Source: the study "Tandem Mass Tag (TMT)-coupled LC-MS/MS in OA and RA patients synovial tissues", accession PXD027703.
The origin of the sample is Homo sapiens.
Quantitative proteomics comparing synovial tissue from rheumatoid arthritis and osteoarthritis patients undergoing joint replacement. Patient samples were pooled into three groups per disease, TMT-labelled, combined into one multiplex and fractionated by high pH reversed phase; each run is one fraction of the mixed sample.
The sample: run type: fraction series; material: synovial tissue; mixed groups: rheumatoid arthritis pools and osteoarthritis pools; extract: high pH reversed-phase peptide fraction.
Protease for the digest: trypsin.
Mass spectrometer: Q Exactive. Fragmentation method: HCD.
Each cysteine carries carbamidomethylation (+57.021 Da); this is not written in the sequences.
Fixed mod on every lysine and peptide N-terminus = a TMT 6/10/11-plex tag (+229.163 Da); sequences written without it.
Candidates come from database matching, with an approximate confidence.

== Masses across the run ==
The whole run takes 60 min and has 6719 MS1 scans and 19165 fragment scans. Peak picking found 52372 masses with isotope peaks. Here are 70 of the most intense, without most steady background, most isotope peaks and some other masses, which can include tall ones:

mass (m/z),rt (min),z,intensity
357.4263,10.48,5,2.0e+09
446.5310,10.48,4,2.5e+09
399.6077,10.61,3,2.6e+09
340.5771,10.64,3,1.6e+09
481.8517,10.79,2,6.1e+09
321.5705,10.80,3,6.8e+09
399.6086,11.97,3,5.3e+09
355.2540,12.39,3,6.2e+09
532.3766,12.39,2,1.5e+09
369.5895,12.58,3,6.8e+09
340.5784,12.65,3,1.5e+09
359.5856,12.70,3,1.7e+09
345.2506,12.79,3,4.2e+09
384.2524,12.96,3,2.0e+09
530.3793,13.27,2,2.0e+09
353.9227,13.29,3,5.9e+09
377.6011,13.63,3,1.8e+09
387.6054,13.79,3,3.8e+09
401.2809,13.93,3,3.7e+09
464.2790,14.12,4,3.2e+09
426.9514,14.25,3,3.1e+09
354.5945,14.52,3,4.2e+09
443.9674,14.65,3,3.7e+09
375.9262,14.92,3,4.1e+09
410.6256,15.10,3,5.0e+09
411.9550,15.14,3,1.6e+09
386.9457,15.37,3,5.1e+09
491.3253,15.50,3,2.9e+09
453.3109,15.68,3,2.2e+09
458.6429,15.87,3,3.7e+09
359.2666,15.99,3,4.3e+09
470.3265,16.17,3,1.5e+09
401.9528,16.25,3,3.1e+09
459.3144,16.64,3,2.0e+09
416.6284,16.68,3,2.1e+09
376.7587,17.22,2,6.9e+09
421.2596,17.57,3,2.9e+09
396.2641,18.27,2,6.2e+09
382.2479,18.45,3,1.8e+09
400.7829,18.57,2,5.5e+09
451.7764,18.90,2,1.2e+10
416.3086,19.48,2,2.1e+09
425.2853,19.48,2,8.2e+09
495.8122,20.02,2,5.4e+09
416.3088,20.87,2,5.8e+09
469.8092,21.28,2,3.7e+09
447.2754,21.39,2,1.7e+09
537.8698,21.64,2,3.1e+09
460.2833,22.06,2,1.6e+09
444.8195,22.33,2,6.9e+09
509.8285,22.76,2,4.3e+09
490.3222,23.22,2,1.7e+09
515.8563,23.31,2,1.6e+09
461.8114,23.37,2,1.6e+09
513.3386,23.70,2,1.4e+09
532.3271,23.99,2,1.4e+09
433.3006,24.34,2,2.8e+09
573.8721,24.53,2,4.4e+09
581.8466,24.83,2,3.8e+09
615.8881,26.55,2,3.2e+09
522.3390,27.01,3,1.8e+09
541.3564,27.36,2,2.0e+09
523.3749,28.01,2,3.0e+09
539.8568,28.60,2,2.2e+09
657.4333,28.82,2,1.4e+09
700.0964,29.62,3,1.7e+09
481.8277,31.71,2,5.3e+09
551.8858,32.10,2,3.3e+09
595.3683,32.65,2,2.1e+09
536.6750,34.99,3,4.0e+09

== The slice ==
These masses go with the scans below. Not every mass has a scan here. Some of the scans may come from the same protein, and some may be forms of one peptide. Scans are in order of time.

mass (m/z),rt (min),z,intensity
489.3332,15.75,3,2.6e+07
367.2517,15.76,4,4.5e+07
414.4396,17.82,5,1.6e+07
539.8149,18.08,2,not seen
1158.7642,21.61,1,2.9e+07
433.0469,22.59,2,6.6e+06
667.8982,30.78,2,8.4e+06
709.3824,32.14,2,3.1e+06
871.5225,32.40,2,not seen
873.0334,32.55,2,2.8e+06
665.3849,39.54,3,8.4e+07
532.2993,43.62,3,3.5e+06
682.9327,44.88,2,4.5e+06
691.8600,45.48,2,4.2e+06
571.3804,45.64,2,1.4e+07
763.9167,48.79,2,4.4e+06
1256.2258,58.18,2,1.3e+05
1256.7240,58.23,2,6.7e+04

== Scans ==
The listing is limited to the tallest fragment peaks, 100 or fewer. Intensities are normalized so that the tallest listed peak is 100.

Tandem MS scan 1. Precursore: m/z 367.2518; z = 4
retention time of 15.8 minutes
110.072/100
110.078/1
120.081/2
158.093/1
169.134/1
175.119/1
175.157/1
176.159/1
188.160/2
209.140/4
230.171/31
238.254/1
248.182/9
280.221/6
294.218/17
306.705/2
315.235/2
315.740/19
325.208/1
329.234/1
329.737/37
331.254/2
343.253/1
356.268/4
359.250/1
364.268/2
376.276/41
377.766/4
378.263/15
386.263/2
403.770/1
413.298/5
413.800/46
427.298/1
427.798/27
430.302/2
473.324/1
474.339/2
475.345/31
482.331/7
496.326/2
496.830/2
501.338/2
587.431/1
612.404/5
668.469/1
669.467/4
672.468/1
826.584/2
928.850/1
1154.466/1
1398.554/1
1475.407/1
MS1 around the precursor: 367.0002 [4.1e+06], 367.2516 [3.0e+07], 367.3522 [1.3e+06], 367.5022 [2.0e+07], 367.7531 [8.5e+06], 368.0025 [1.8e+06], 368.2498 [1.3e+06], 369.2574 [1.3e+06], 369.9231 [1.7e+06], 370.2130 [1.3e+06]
Annotated peaks:
mz,ion
376.276,y1 +K
475.345,y2 +V
612.404,y3 +H
306.705,y3^2
587.431,b1 +K
294.218,b1^2
329.737,b2^2 +A
378.263,b3^2 +P
427.798,b4^2 +V
496.326,b5^2 +H
359.250,y1-NH3
110.072,immonium H
230.171,cleaved tag
496.830,b5^2 13C
Suggested sequence: KAPVHVK - secure, 99%
Source protein: Bifunctional glutamate/proline--tRNA ligase (EPRS1, P07814)

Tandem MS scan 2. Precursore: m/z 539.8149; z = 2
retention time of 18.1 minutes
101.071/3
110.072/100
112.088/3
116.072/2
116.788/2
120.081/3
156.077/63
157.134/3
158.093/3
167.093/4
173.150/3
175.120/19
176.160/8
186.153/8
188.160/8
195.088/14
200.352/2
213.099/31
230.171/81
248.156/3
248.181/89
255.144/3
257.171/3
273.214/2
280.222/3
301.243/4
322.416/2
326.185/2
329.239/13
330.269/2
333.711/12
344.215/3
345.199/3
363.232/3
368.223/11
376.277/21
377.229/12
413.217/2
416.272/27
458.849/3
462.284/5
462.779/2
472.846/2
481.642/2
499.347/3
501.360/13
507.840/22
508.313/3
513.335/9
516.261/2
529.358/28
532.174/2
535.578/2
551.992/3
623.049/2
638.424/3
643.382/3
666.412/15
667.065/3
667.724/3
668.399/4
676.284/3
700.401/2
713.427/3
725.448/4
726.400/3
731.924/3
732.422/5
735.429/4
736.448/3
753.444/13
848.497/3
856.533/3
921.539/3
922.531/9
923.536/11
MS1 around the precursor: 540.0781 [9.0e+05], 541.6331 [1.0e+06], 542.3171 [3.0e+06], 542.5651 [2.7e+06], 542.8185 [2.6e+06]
Annotated peaks:
mz,ion
156.077,y1 +H
213.099,y2 +G
326.185,y3 +L
413.217,y4 +S
329.239,b1 +V
416.272,b2 +S
529.358,b3 +I
666.412,b4 +H
333.711,b4^2
753.444,b5 +S
377.229,b5^2
462.284,b7^2 +LG
195.088,y2-H2O
735.429,b5-H2O
368.223,b5-H2O^2
301.243,a1
501.360,a3
638.424,a4
110.072,immonium H
230.171,cleaved tag
Suggested sequence: VSIHSLGH - secure, 99%
Source protein: Tubulointerstitial nephritis antigen-like (TINAGL1, Q9GZM7)

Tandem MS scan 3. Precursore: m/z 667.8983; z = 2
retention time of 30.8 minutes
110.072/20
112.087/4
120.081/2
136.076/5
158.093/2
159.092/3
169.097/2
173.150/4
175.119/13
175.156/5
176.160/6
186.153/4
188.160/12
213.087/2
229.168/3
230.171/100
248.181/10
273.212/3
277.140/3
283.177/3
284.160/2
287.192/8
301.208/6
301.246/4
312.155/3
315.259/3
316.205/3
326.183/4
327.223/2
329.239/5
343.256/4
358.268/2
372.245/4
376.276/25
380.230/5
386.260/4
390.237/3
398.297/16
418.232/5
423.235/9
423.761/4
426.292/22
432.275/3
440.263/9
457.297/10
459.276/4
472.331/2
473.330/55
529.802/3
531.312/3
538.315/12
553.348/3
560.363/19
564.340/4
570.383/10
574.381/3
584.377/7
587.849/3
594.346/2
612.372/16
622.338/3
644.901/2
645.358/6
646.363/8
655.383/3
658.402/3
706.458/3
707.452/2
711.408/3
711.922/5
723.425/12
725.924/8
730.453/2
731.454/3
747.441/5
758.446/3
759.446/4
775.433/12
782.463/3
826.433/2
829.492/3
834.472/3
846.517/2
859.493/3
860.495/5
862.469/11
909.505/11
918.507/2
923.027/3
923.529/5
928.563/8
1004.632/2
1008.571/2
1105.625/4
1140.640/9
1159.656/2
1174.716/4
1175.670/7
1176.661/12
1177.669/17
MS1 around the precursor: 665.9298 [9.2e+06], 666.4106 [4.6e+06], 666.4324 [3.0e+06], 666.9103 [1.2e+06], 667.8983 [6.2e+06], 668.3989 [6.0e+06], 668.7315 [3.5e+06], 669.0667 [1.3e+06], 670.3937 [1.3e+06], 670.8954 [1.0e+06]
Annotated peaks:
mz,ion
376.276,y1 +K
473.330,y2 +P
560.363,y3 +S
723.425,y4 +Y
909.505,y5 +W
1008.571,y6 +V
327.223,b1 +P
426.292,b2 +V
612.372,b3 +W
775.433,b4 +Y
862.469,b5 +S
358.268,y1-H2O
398.297,a2
584.377,a3
747.441,a4
834.472,a5
136.076,immonium Y
159.092,immonium W
230.171,cleaved tag
Suggested sequence: PVWYSPK - secure, 99%
Source protein: Bifunctional glutamate/proline--tRNA ligase (EPRS1, P07814)

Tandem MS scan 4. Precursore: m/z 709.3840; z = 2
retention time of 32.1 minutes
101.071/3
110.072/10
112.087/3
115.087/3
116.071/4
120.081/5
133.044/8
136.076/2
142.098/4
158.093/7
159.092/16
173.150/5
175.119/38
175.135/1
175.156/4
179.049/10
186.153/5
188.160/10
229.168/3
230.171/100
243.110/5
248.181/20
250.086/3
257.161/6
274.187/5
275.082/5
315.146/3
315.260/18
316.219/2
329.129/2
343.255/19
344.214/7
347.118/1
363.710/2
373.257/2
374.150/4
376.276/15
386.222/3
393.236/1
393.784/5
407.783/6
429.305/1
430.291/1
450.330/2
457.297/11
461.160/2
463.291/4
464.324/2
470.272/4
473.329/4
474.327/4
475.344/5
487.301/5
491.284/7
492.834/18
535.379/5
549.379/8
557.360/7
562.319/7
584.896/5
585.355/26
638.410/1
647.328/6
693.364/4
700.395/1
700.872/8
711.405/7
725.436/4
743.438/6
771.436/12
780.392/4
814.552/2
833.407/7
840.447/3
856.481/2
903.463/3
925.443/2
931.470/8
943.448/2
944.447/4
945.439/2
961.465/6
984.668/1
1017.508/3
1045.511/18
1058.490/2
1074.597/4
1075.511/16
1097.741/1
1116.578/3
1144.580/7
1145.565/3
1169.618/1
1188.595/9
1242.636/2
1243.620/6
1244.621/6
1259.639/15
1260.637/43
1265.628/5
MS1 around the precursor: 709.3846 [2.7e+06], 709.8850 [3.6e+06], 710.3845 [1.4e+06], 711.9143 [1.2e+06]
Annotated peaks:
mz,ion
175.119,y1 +R
274.187,y2 +V
373.257,y3 +V
487.301,y4 +N
647.328,y5 +C
833.407,y6 +W
961.465,y7 +Q
1075.511,y8 +N
343.255,b1 +L
457.297,b2 +N
585.355,b3 +Q
771.436,b4 +W
931.470,b5 +C
1045.511,b6 +N
1144.580,b7 +V
158.093,y1-NH3
257.161,y2-NH3
470.272,y4-NH3
944.447,y7-NH3
1058.490,y8-NH3
315.260,a1
429.305,a2
557.360,a3
743.438,a4
1116.578,a7
700.872,precursor-NH3^2
374.150,int(CNV)
461.160,int(WCN)
101.071,immonium Q
112.087,immonium R-NH3
133.044,immonium C(cam)
159.092,immonium W
230.171,cleaved tag
Suggested sequence: LNQWCNVVR - secure, 99%
Source protein: Bifunctional glutamate/proline--tRNA ligase (EPRS1, P07814)

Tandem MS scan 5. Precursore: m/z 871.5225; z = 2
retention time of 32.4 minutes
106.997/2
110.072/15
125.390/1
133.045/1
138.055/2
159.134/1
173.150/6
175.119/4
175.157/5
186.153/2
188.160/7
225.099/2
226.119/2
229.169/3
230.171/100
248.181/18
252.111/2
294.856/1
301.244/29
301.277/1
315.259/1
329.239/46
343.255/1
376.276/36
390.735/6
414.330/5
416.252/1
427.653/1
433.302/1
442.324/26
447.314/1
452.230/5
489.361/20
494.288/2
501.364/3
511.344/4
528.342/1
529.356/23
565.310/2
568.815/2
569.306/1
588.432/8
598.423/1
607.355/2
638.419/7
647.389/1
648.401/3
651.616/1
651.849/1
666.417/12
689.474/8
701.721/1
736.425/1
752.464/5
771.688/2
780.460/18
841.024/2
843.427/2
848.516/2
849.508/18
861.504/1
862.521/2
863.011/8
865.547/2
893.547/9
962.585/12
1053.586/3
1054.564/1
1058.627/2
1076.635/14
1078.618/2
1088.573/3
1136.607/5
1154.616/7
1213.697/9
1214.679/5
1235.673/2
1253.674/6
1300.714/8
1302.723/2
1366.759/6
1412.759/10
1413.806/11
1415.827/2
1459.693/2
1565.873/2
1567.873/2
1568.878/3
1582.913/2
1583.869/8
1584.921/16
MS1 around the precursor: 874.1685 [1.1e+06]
Annotated peaks:
mz,ion
376.276,y1 +K
489.361,y2 +L
588.432,y3 +V
689.474,y4 +T
849.508,y5 +C
962.585,y6 +L
1076.635,y7 +N
1213.697,y8 +H
607.355,y8^2
1300.714,y9 +S
1413.806,y10 +L
329.239,b1 +V
442.324,b2 +L
529.356,b3 +S
666.417,b4 +H
780.460,b5 +N
390.735,b5^2
893.547,b6 +L
1053.586,b7 +C
1154.616,b8 +T
1253.674,b9 +V
1366.759,b10 +L
416.252,y5-H2O^2
1058.627,y7-H2O
511.344,b3-H2O
648.401,b4-H2O
1136.607,b8-H2O
568.815,b8-H2O^2
569.306,b8-NH3^2
1235.673,b9-H2O
301.244,a1
414.330,a2
501.364,a3
638.419,a4
752.464,a5
865.547,a6
862.521,precursor-H2O^2
863.011,precursor-NH3^2
225.099,int(SH)
252.111,int(HN)
110.072,immonium H
230.171,cleaved tag
Suggested sequence: VLSHNLCTVLK - secure, 99%
Source protein: Switch-associated protein 70 (SWAP70, Q9UH65)

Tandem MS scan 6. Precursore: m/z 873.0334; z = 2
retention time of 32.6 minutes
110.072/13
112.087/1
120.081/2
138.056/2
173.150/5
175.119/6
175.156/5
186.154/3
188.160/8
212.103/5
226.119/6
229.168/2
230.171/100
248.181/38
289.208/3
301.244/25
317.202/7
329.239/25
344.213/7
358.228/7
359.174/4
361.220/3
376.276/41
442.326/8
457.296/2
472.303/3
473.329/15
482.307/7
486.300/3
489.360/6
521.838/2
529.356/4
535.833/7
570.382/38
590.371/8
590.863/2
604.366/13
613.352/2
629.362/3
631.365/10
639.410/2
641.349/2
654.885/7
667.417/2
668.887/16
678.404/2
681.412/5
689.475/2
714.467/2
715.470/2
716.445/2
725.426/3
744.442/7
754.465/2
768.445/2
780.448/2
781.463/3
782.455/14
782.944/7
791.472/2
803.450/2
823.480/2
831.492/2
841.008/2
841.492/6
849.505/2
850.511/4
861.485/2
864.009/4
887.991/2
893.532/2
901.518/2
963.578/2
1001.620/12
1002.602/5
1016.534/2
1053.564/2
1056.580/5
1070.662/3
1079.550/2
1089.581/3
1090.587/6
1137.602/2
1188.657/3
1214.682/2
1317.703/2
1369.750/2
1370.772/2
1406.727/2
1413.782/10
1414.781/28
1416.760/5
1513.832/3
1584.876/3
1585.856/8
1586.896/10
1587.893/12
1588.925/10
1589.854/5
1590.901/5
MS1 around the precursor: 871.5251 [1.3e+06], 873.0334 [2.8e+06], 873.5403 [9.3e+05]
Annotated peaks:
mz,ion
376.276,y1 +K
489.360,y2 +L
689.475,y4 +TV
849.505,y5 +C
1413.782,y10
329.239,b1 +V
442.326,b2 +L
529.356,b3 +S
780.448,b5 +HN
893.532,b6 +L
1053.564,b7 +C
831.492,y5-H2O
1137.602,b8-NH3
301.244,a1
110.072,immonium H
230.171,cleaved tag
850.511,y5 13C
1414.781,y10 13C
Suggested sequence: VLSHNLCTVLK via the M+3 peak - secure, 99%
Source protein: Switch-associated protein 70 (SWAP70, Q9UH65)

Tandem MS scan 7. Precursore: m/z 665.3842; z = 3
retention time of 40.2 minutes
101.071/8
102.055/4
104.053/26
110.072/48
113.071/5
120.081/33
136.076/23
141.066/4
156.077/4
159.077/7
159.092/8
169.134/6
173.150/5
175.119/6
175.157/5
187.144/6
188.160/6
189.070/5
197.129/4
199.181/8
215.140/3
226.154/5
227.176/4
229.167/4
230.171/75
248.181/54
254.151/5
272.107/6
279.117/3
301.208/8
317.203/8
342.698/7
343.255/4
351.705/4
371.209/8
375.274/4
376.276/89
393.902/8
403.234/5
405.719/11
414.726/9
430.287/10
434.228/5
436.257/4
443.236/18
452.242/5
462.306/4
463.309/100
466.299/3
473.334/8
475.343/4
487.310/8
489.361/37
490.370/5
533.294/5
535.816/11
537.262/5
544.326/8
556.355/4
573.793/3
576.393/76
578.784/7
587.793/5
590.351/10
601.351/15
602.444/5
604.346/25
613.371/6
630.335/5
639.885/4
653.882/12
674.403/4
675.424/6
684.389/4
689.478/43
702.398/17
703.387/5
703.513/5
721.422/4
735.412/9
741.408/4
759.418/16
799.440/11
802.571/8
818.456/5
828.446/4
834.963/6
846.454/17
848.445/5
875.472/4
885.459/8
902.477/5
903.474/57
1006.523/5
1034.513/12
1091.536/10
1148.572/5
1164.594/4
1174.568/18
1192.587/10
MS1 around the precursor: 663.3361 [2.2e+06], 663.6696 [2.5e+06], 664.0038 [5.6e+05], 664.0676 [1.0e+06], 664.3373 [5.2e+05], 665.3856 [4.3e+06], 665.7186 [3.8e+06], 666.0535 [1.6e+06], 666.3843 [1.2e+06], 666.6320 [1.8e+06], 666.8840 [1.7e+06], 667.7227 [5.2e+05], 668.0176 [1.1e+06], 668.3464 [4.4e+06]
Annotated peaks: no assignments
Suggested sequence: unknown

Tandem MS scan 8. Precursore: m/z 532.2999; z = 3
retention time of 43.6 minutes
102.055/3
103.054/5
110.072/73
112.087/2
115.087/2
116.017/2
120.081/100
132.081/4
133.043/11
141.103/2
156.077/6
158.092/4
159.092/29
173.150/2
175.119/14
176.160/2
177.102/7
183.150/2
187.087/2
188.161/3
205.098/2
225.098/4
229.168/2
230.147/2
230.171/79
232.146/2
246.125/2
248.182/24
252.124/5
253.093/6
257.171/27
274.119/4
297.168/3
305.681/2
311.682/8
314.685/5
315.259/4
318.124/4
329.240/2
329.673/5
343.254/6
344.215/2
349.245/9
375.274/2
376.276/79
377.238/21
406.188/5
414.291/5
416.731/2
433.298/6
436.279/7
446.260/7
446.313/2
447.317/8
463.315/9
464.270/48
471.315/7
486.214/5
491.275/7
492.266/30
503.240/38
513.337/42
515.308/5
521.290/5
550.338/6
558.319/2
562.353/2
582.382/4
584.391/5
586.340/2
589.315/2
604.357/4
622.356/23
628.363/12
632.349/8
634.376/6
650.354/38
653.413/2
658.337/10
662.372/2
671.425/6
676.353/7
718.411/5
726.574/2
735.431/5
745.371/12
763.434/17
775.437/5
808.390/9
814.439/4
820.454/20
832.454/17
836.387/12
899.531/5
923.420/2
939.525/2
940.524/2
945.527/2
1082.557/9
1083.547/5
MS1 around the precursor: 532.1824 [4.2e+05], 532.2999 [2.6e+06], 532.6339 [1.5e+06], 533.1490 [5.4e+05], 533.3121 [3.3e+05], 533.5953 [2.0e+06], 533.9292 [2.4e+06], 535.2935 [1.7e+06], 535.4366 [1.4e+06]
Annotated peaks:
mz,ion
376.276,y1 +K
513.337,y2 +H
257.171,y2^2
628.363,y3 +D
314.685,y3^2
775.437,y4 +F
832.454,y5 +G
416.731,y5^2
945.527,y6 +L
377.238,b1 +F
464.270,b2 +S
650.354,b3 +W
763.434,b4 +L
820.454,b5 +G
1082.557,b7 +FD
305.681,y3-H2O^2
814.439,y5-H2O
446.260,b2-H2O
632.349,b3-H2O
349.245,a1
436.279,a2
622.356,a3
177.102,int(GF-CO)
205.098,int(GF)
225.098,int(DH-CO)
246.125,int(SW-CO)
253.093,int(DH)
274.119,int(SW)
110.072,immonium H
120.081,immonium F
159.092,immonium W
230.171,cleaved tag
Suggested sequence: FSWLGFDHK - secure, 99%
Source protein: Large neutral amino acids transporter small subunit 4 (SLC43A2, Q8N370)

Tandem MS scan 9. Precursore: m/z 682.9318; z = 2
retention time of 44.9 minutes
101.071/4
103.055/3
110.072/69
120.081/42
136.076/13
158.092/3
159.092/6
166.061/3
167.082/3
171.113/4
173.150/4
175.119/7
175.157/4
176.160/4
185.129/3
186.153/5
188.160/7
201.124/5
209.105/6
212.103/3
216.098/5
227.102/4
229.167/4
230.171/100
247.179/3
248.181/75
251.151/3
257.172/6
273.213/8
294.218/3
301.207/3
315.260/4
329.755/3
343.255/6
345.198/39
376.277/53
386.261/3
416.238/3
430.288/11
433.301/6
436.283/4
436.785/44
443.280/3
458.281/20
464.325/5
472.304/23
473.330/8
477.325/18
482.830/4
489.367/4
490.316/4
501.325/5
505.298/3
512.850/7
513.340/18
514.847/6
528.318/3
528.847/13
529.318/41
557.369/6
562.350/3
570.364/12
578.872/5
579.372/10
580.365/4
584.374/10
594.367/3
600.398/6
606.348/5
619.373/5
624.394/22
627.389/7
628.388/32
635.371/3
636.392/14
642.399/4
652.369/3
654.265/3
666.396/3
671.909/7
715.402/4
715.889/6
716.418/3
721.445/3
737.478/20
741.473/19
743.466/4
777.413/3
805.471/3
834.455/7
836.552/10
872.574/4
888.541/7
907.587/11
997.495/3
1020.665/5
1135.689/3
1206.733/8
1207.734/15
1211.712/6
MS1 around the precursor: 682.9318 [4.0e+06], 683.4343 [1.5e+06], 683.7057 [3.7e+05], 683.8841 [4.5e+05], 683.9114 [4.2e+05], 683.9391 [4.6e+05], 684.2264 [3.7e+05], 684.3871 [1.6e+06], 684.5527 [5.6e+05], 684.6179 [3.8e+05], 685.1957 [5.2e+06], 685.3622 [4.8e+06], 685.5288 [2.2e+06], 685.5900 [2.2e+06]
Annotated peaks:
mz,ion
376.277,y1 +K
477.325,y2 +T
624.394,y3 +F
737.478,y4 +L
836.552,y5 +V
907.587,y6 +A
1020.665,y7 +I
345.198,b1 +D
458.281,b2 +I
529.318,b3 +A
628.388,b4 +V
741.473,b5 +L
888.541,b6 +F
430.288,a2
501.325,a3
120.081,immonium F
230.171,cleaved tag
Suggested sequence: DIAVLFTK - secure, 99%
Source protein: Schlafen family member 5 (SLFN5, Q08AF3)

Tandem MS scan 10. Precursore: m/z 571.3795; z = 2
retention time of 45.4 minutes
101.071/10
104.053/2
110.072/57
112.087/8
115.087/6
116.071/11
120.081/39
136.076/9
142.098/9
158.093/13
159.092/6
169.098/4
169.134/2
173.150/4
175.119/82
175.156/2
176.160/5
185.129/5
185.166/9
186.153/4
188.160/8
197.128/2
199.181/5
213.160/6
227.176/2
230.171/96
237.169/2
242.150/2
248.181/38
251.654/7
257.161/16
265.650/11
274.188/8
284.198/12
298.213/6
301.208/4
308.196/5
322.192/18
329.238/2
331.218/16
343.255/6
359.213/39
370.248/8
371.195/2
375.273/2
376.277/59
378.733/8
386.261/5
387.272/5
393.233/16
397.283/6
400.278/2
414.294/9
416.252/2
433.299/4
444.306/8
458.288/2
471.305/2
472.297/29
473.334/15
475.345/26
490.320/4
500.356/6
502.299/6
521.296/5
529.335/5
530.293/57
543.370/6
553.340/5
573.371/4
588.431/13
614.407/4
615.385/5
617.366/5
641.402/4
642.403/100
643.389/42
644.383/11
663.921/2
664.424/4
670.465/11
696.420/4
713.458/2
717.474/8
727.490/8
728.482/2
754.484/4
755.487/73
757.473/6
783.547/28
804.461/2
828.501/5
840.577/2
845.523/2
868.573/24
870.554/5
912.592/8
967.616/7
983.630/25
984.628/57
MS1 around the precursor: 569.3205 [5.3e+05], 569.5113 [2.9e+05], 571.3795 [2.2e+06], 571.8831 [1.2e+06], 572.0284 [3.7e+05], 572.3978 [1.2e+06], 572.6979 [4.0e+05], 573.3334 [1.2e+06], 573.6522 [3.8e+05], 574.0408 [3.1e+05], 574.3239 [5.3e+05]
Annotated peaks:
mz,ion
175.119,y1 +R
274.188,y2 +V
387.272,y3 +L
500.356,y4 +L
670.465,y6 +VA
783.547,y7 +L
359.213,b1 +E
472.297,b2 +L
642.403,b4 +VA
755.487,b5 +L
868.573,b6 +L
158.093,y1-NH3
257.161,y2-NH3
370.248,y3-NH3
331.218,a1
444.306,a2
543.370,a3
614.407,a4
727.490,a5
840.577,a6
284.198,int(LVA)
298.213,int(ALL)
397.283,int(LVAL)
112.087,immonium R-NH3
230.171,cleaved tag
Suggested sequence: ELVALLVR - secure, 99%
Source protein: Cytochrome P450 1B1 (CYP1B1, Q16678)

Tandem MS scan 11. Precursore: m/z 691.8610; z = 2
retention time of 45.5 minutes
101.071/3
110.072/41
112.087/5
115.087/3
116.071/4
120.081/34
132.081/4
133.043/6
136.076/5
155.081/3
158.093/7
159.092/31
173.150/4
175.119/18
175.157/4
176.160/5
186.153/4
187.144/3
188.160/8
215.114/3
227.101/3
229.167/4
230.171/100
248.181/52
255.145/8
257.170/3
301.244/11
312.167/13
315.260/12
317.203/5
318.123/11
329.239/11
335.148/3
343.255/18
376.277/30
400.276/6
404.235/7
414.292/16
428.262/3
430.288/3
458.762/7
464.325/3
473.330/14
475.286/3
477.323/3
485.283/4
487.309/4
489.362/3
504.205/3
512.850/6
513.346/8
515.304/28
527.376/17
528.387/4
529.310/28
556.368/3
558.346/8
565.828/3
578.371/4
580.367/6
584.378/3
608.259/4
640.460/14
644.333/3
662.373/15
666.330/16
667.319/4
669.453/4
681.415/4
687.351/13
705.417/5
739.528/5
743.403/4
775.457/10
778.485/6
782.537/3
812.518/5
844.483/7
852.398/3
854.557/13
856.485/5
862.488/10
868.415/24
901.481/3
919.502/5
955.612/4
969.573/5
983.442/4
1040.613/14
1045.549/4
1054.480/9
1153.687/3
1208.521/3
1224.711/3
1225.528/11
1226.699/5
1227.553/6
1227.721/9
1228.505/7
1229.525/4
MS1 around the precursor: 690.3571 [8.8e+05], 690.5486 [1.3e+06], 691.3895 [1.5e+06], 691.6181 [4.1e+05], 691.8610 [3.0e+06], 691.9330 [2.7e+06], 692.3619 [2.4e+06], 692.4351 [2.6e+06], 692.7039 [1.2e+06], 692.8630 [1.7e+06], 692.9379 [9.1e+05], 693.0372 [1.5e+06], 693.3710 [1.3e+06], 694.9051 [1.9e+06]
Annotated peaks:
mz,ion
175.119,y1 +R
335.148,y2 +C
608.259,y4 +SW
868.415,y6 +FL
983.442,y7 +D
1054.480,y8 +A
329.239,b1 +V
400.276,b2 +A
515.304,b3 +D
662.373,b4 +F
775.457,b5 +L
862.488,b6 +S
158.093,y1-NH3
318.123,y2-NH3
504.205,y3-NH3
844.483,b6-H2O
301.244,a1
487.309,a3
112.087,immonium R-NH3
120.081,immonium F
133.043,immonium C(cam)
159.092,immonium W
230.171,cleaved tag
Suggested sequence: VADFLSWCR - secure, 99%
Source protein: ADP-ribosyl cyclase/cyclic ADP-ribose hydrolase 2 (BST1, Q10588)
Likely co-fragmented peptide: LALLVDTVGPR, charge 2, m/z 691.93; its peaks: b2 414.292, y4 428.262, b3 527.376, y5 529.310, b4 640.460, y6 644.333, b5 739.528, y7 743.403, b6 854.557, y8 856.485, y9 969.573, y10 1040.613

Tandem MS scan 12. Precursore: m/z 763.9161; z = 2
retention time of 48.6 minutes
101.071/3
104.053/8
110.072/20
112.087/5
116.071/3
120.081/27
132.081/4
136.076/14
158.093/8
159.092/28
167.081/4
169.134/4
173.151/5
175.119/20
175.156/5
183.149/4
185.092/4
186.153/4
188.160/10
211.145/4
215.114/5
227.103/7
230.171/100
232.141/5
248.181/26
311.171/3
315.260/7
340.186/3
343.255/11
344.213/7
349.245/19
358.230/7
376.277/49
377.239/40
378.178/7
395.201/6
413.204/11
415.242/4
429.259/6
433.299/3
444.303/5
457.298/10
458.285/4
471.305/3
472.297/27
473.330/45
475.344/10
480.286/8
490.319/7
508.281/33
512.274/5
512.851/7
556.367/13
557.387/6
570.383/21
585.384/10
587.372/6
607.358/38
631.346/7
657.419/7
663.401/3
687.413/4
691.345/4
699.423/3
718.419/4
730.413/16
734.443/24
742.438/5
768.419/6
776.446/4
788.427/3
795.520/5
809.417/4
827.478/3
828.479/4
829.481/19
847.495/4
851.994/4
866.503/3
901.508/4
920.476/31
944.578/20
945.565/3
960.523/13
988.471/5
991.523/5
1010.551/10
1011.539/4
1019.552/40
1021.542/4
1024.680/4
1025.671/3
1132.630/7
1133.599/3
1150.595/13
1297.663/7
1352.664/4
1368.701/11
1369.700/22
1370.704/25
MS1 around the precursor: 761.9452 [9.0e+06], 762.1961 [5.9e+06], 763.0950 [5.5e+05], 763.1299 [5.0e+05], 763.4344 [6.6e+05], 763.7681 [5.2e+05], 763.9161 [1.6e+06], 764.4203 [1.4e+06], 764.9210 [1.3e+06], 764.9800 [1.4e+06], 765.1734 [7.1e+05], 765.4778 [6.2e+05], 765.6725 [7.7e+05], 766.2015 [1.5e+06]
Annotated peaks:
mz,ion
175.119,y1 +R
232.141,y2 +G
395.201,y3 +Y
607.358,y5 +VL
809.417,y7 +SD
1150.595,y10 +MPL
377.239,b1 +F
508.281,b2 +M
718.419,b4 +PL
920.476,b6 +SD
1019.552,b7 +V
1132.630,b8 +L
158.093,y1-NH3
215.114,y2-NH3
378.178,y3-NH3
349.245,a1
480.286,a2
413.204,int(PLSD)
512.274,int(PLSDV)
104.053,immonium M
112.087,immonium R-NH3
120.081,immonium F
136.076,immonium Y
230.171,cleaved tag
Suggested sequence: FMPLSDVLYGR - secure, 99%
Source protein: ADP-ribosyl cyclase/cyclic ADP-ribose hydrolase 2 (BST1, Q10588)

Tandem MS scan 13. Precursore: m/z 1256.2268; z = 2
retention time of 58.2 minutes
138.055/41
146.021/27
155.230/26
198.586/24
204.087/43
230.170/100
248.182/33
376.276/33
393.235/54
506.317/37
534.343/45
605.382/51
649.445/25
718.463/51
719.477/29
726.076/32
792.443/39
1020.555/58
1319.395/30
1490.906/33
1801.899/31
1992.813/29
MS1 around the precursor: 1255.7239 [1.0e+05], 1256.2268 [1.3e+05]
Annotated peaks:
mz,ion
376.276,y1 +K
534.343,y3 +TG
605.382,y4 +A
718.463,y5 +I
393.235,b1 +Y
506.317,b2 +L
792.443,b6
1020.555,b8 +ID
230.170,cleaved tag
Suggested sequence: YLASGAIDGIINIFDIATGK via the M+1 peak - probable, 90%
Source protein: Superkiller complex protein 8 (SKIC8, Q9GZS3)

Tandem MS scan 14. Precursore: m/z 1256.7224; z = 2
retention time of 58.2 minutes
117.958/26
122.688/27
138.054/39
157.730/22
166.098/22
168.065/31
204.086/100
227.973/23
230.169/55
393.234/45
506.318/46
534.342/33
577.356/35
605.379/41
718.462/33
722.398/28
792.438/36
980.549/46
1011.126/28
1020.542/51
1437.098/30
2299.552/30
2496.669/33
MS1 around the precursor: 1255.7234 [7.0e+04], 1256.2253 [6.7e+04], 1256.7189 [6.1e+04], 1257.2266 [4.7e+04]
Annotated peaks:
mz,ion
534.342,y3 +TGK
605.379,y4 +A
718.462,y5 +I
980.549,y7 +FD
393.234,b1 +Y
506.318,b2 +L
577.356,b3 +A
792.438,b6 +SGA
1020.542,b8 +ID
230.169,cleaved tag
Suggested sequence: YLASGAIDGIINIFDIATGK via the M+2 peak - probable, 90%
Source protein: Superkiller complex protein 8 (SKIC8, Q9GZS3)

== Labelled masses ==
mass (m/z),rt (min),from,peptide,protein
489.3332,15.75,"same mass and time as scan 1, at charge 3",KAPVHVK,EPRS1
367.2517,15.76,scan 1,KAPVHVK,EPRS1
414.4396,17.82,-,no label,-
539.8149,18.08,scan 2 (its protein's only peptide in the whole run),VSIHSLGH,TINAGL1 (rests on one peptide)
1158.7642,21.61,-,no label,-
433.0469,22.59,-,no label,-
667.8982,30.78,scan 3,PVWYSPK,EPRS1
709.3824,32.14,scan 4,LNQWCNVVR,EPRS1
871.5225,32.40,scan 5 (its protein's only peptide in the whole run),VLSHNLCTVLK,SWAP70 (rests on one peptide)
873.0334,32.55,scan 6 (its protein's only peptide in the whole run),VLSHNLCTVLK via the M+3 peak,SWAP70 (rests on one peptide)
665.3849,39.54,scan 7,no label,-
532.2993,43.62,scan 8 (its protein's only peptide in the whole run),FSWLGFDHK,SLC43A2 (rests on one peptide)
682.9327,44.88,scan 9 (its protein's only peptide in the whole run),DIAVLFTK,SLFN5 (rests on one peptide)
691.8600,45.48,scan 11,VADFLSWCR,BST1
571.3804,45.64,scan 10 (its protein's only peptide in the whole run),ELVALLVR,CYP1B1 (rests on one peptide)
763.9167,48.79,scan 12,FMPLSDVLYGR,BST1
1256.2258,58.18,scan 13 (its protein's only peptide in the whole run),YLASGAIDGIINIFDIATGK via the M+1 peak,SKIC8 (rests on one peptide)
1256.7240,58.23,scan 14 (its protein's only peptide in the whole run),YLASGAIDGIINIFDIATGK via the M+2 peak,SKIC8 (rests on one peptide)

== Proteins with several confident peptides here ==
- Scans 1, 3 and 4: 3 peptides of Bifunctional glutamate/proline--tRNA ligase (EPRS1, P07814). These scans cover residues 142-148, 543-549 and 1144-1152 of its 1512 residues.
- Scans 11 and 12: 2 peptides of ADP-ribosyl cyclase/cyclic ADP-ribose hydrolase 2 (BST1, Q10588). These scans cover residues 126-145 of its 318 residues.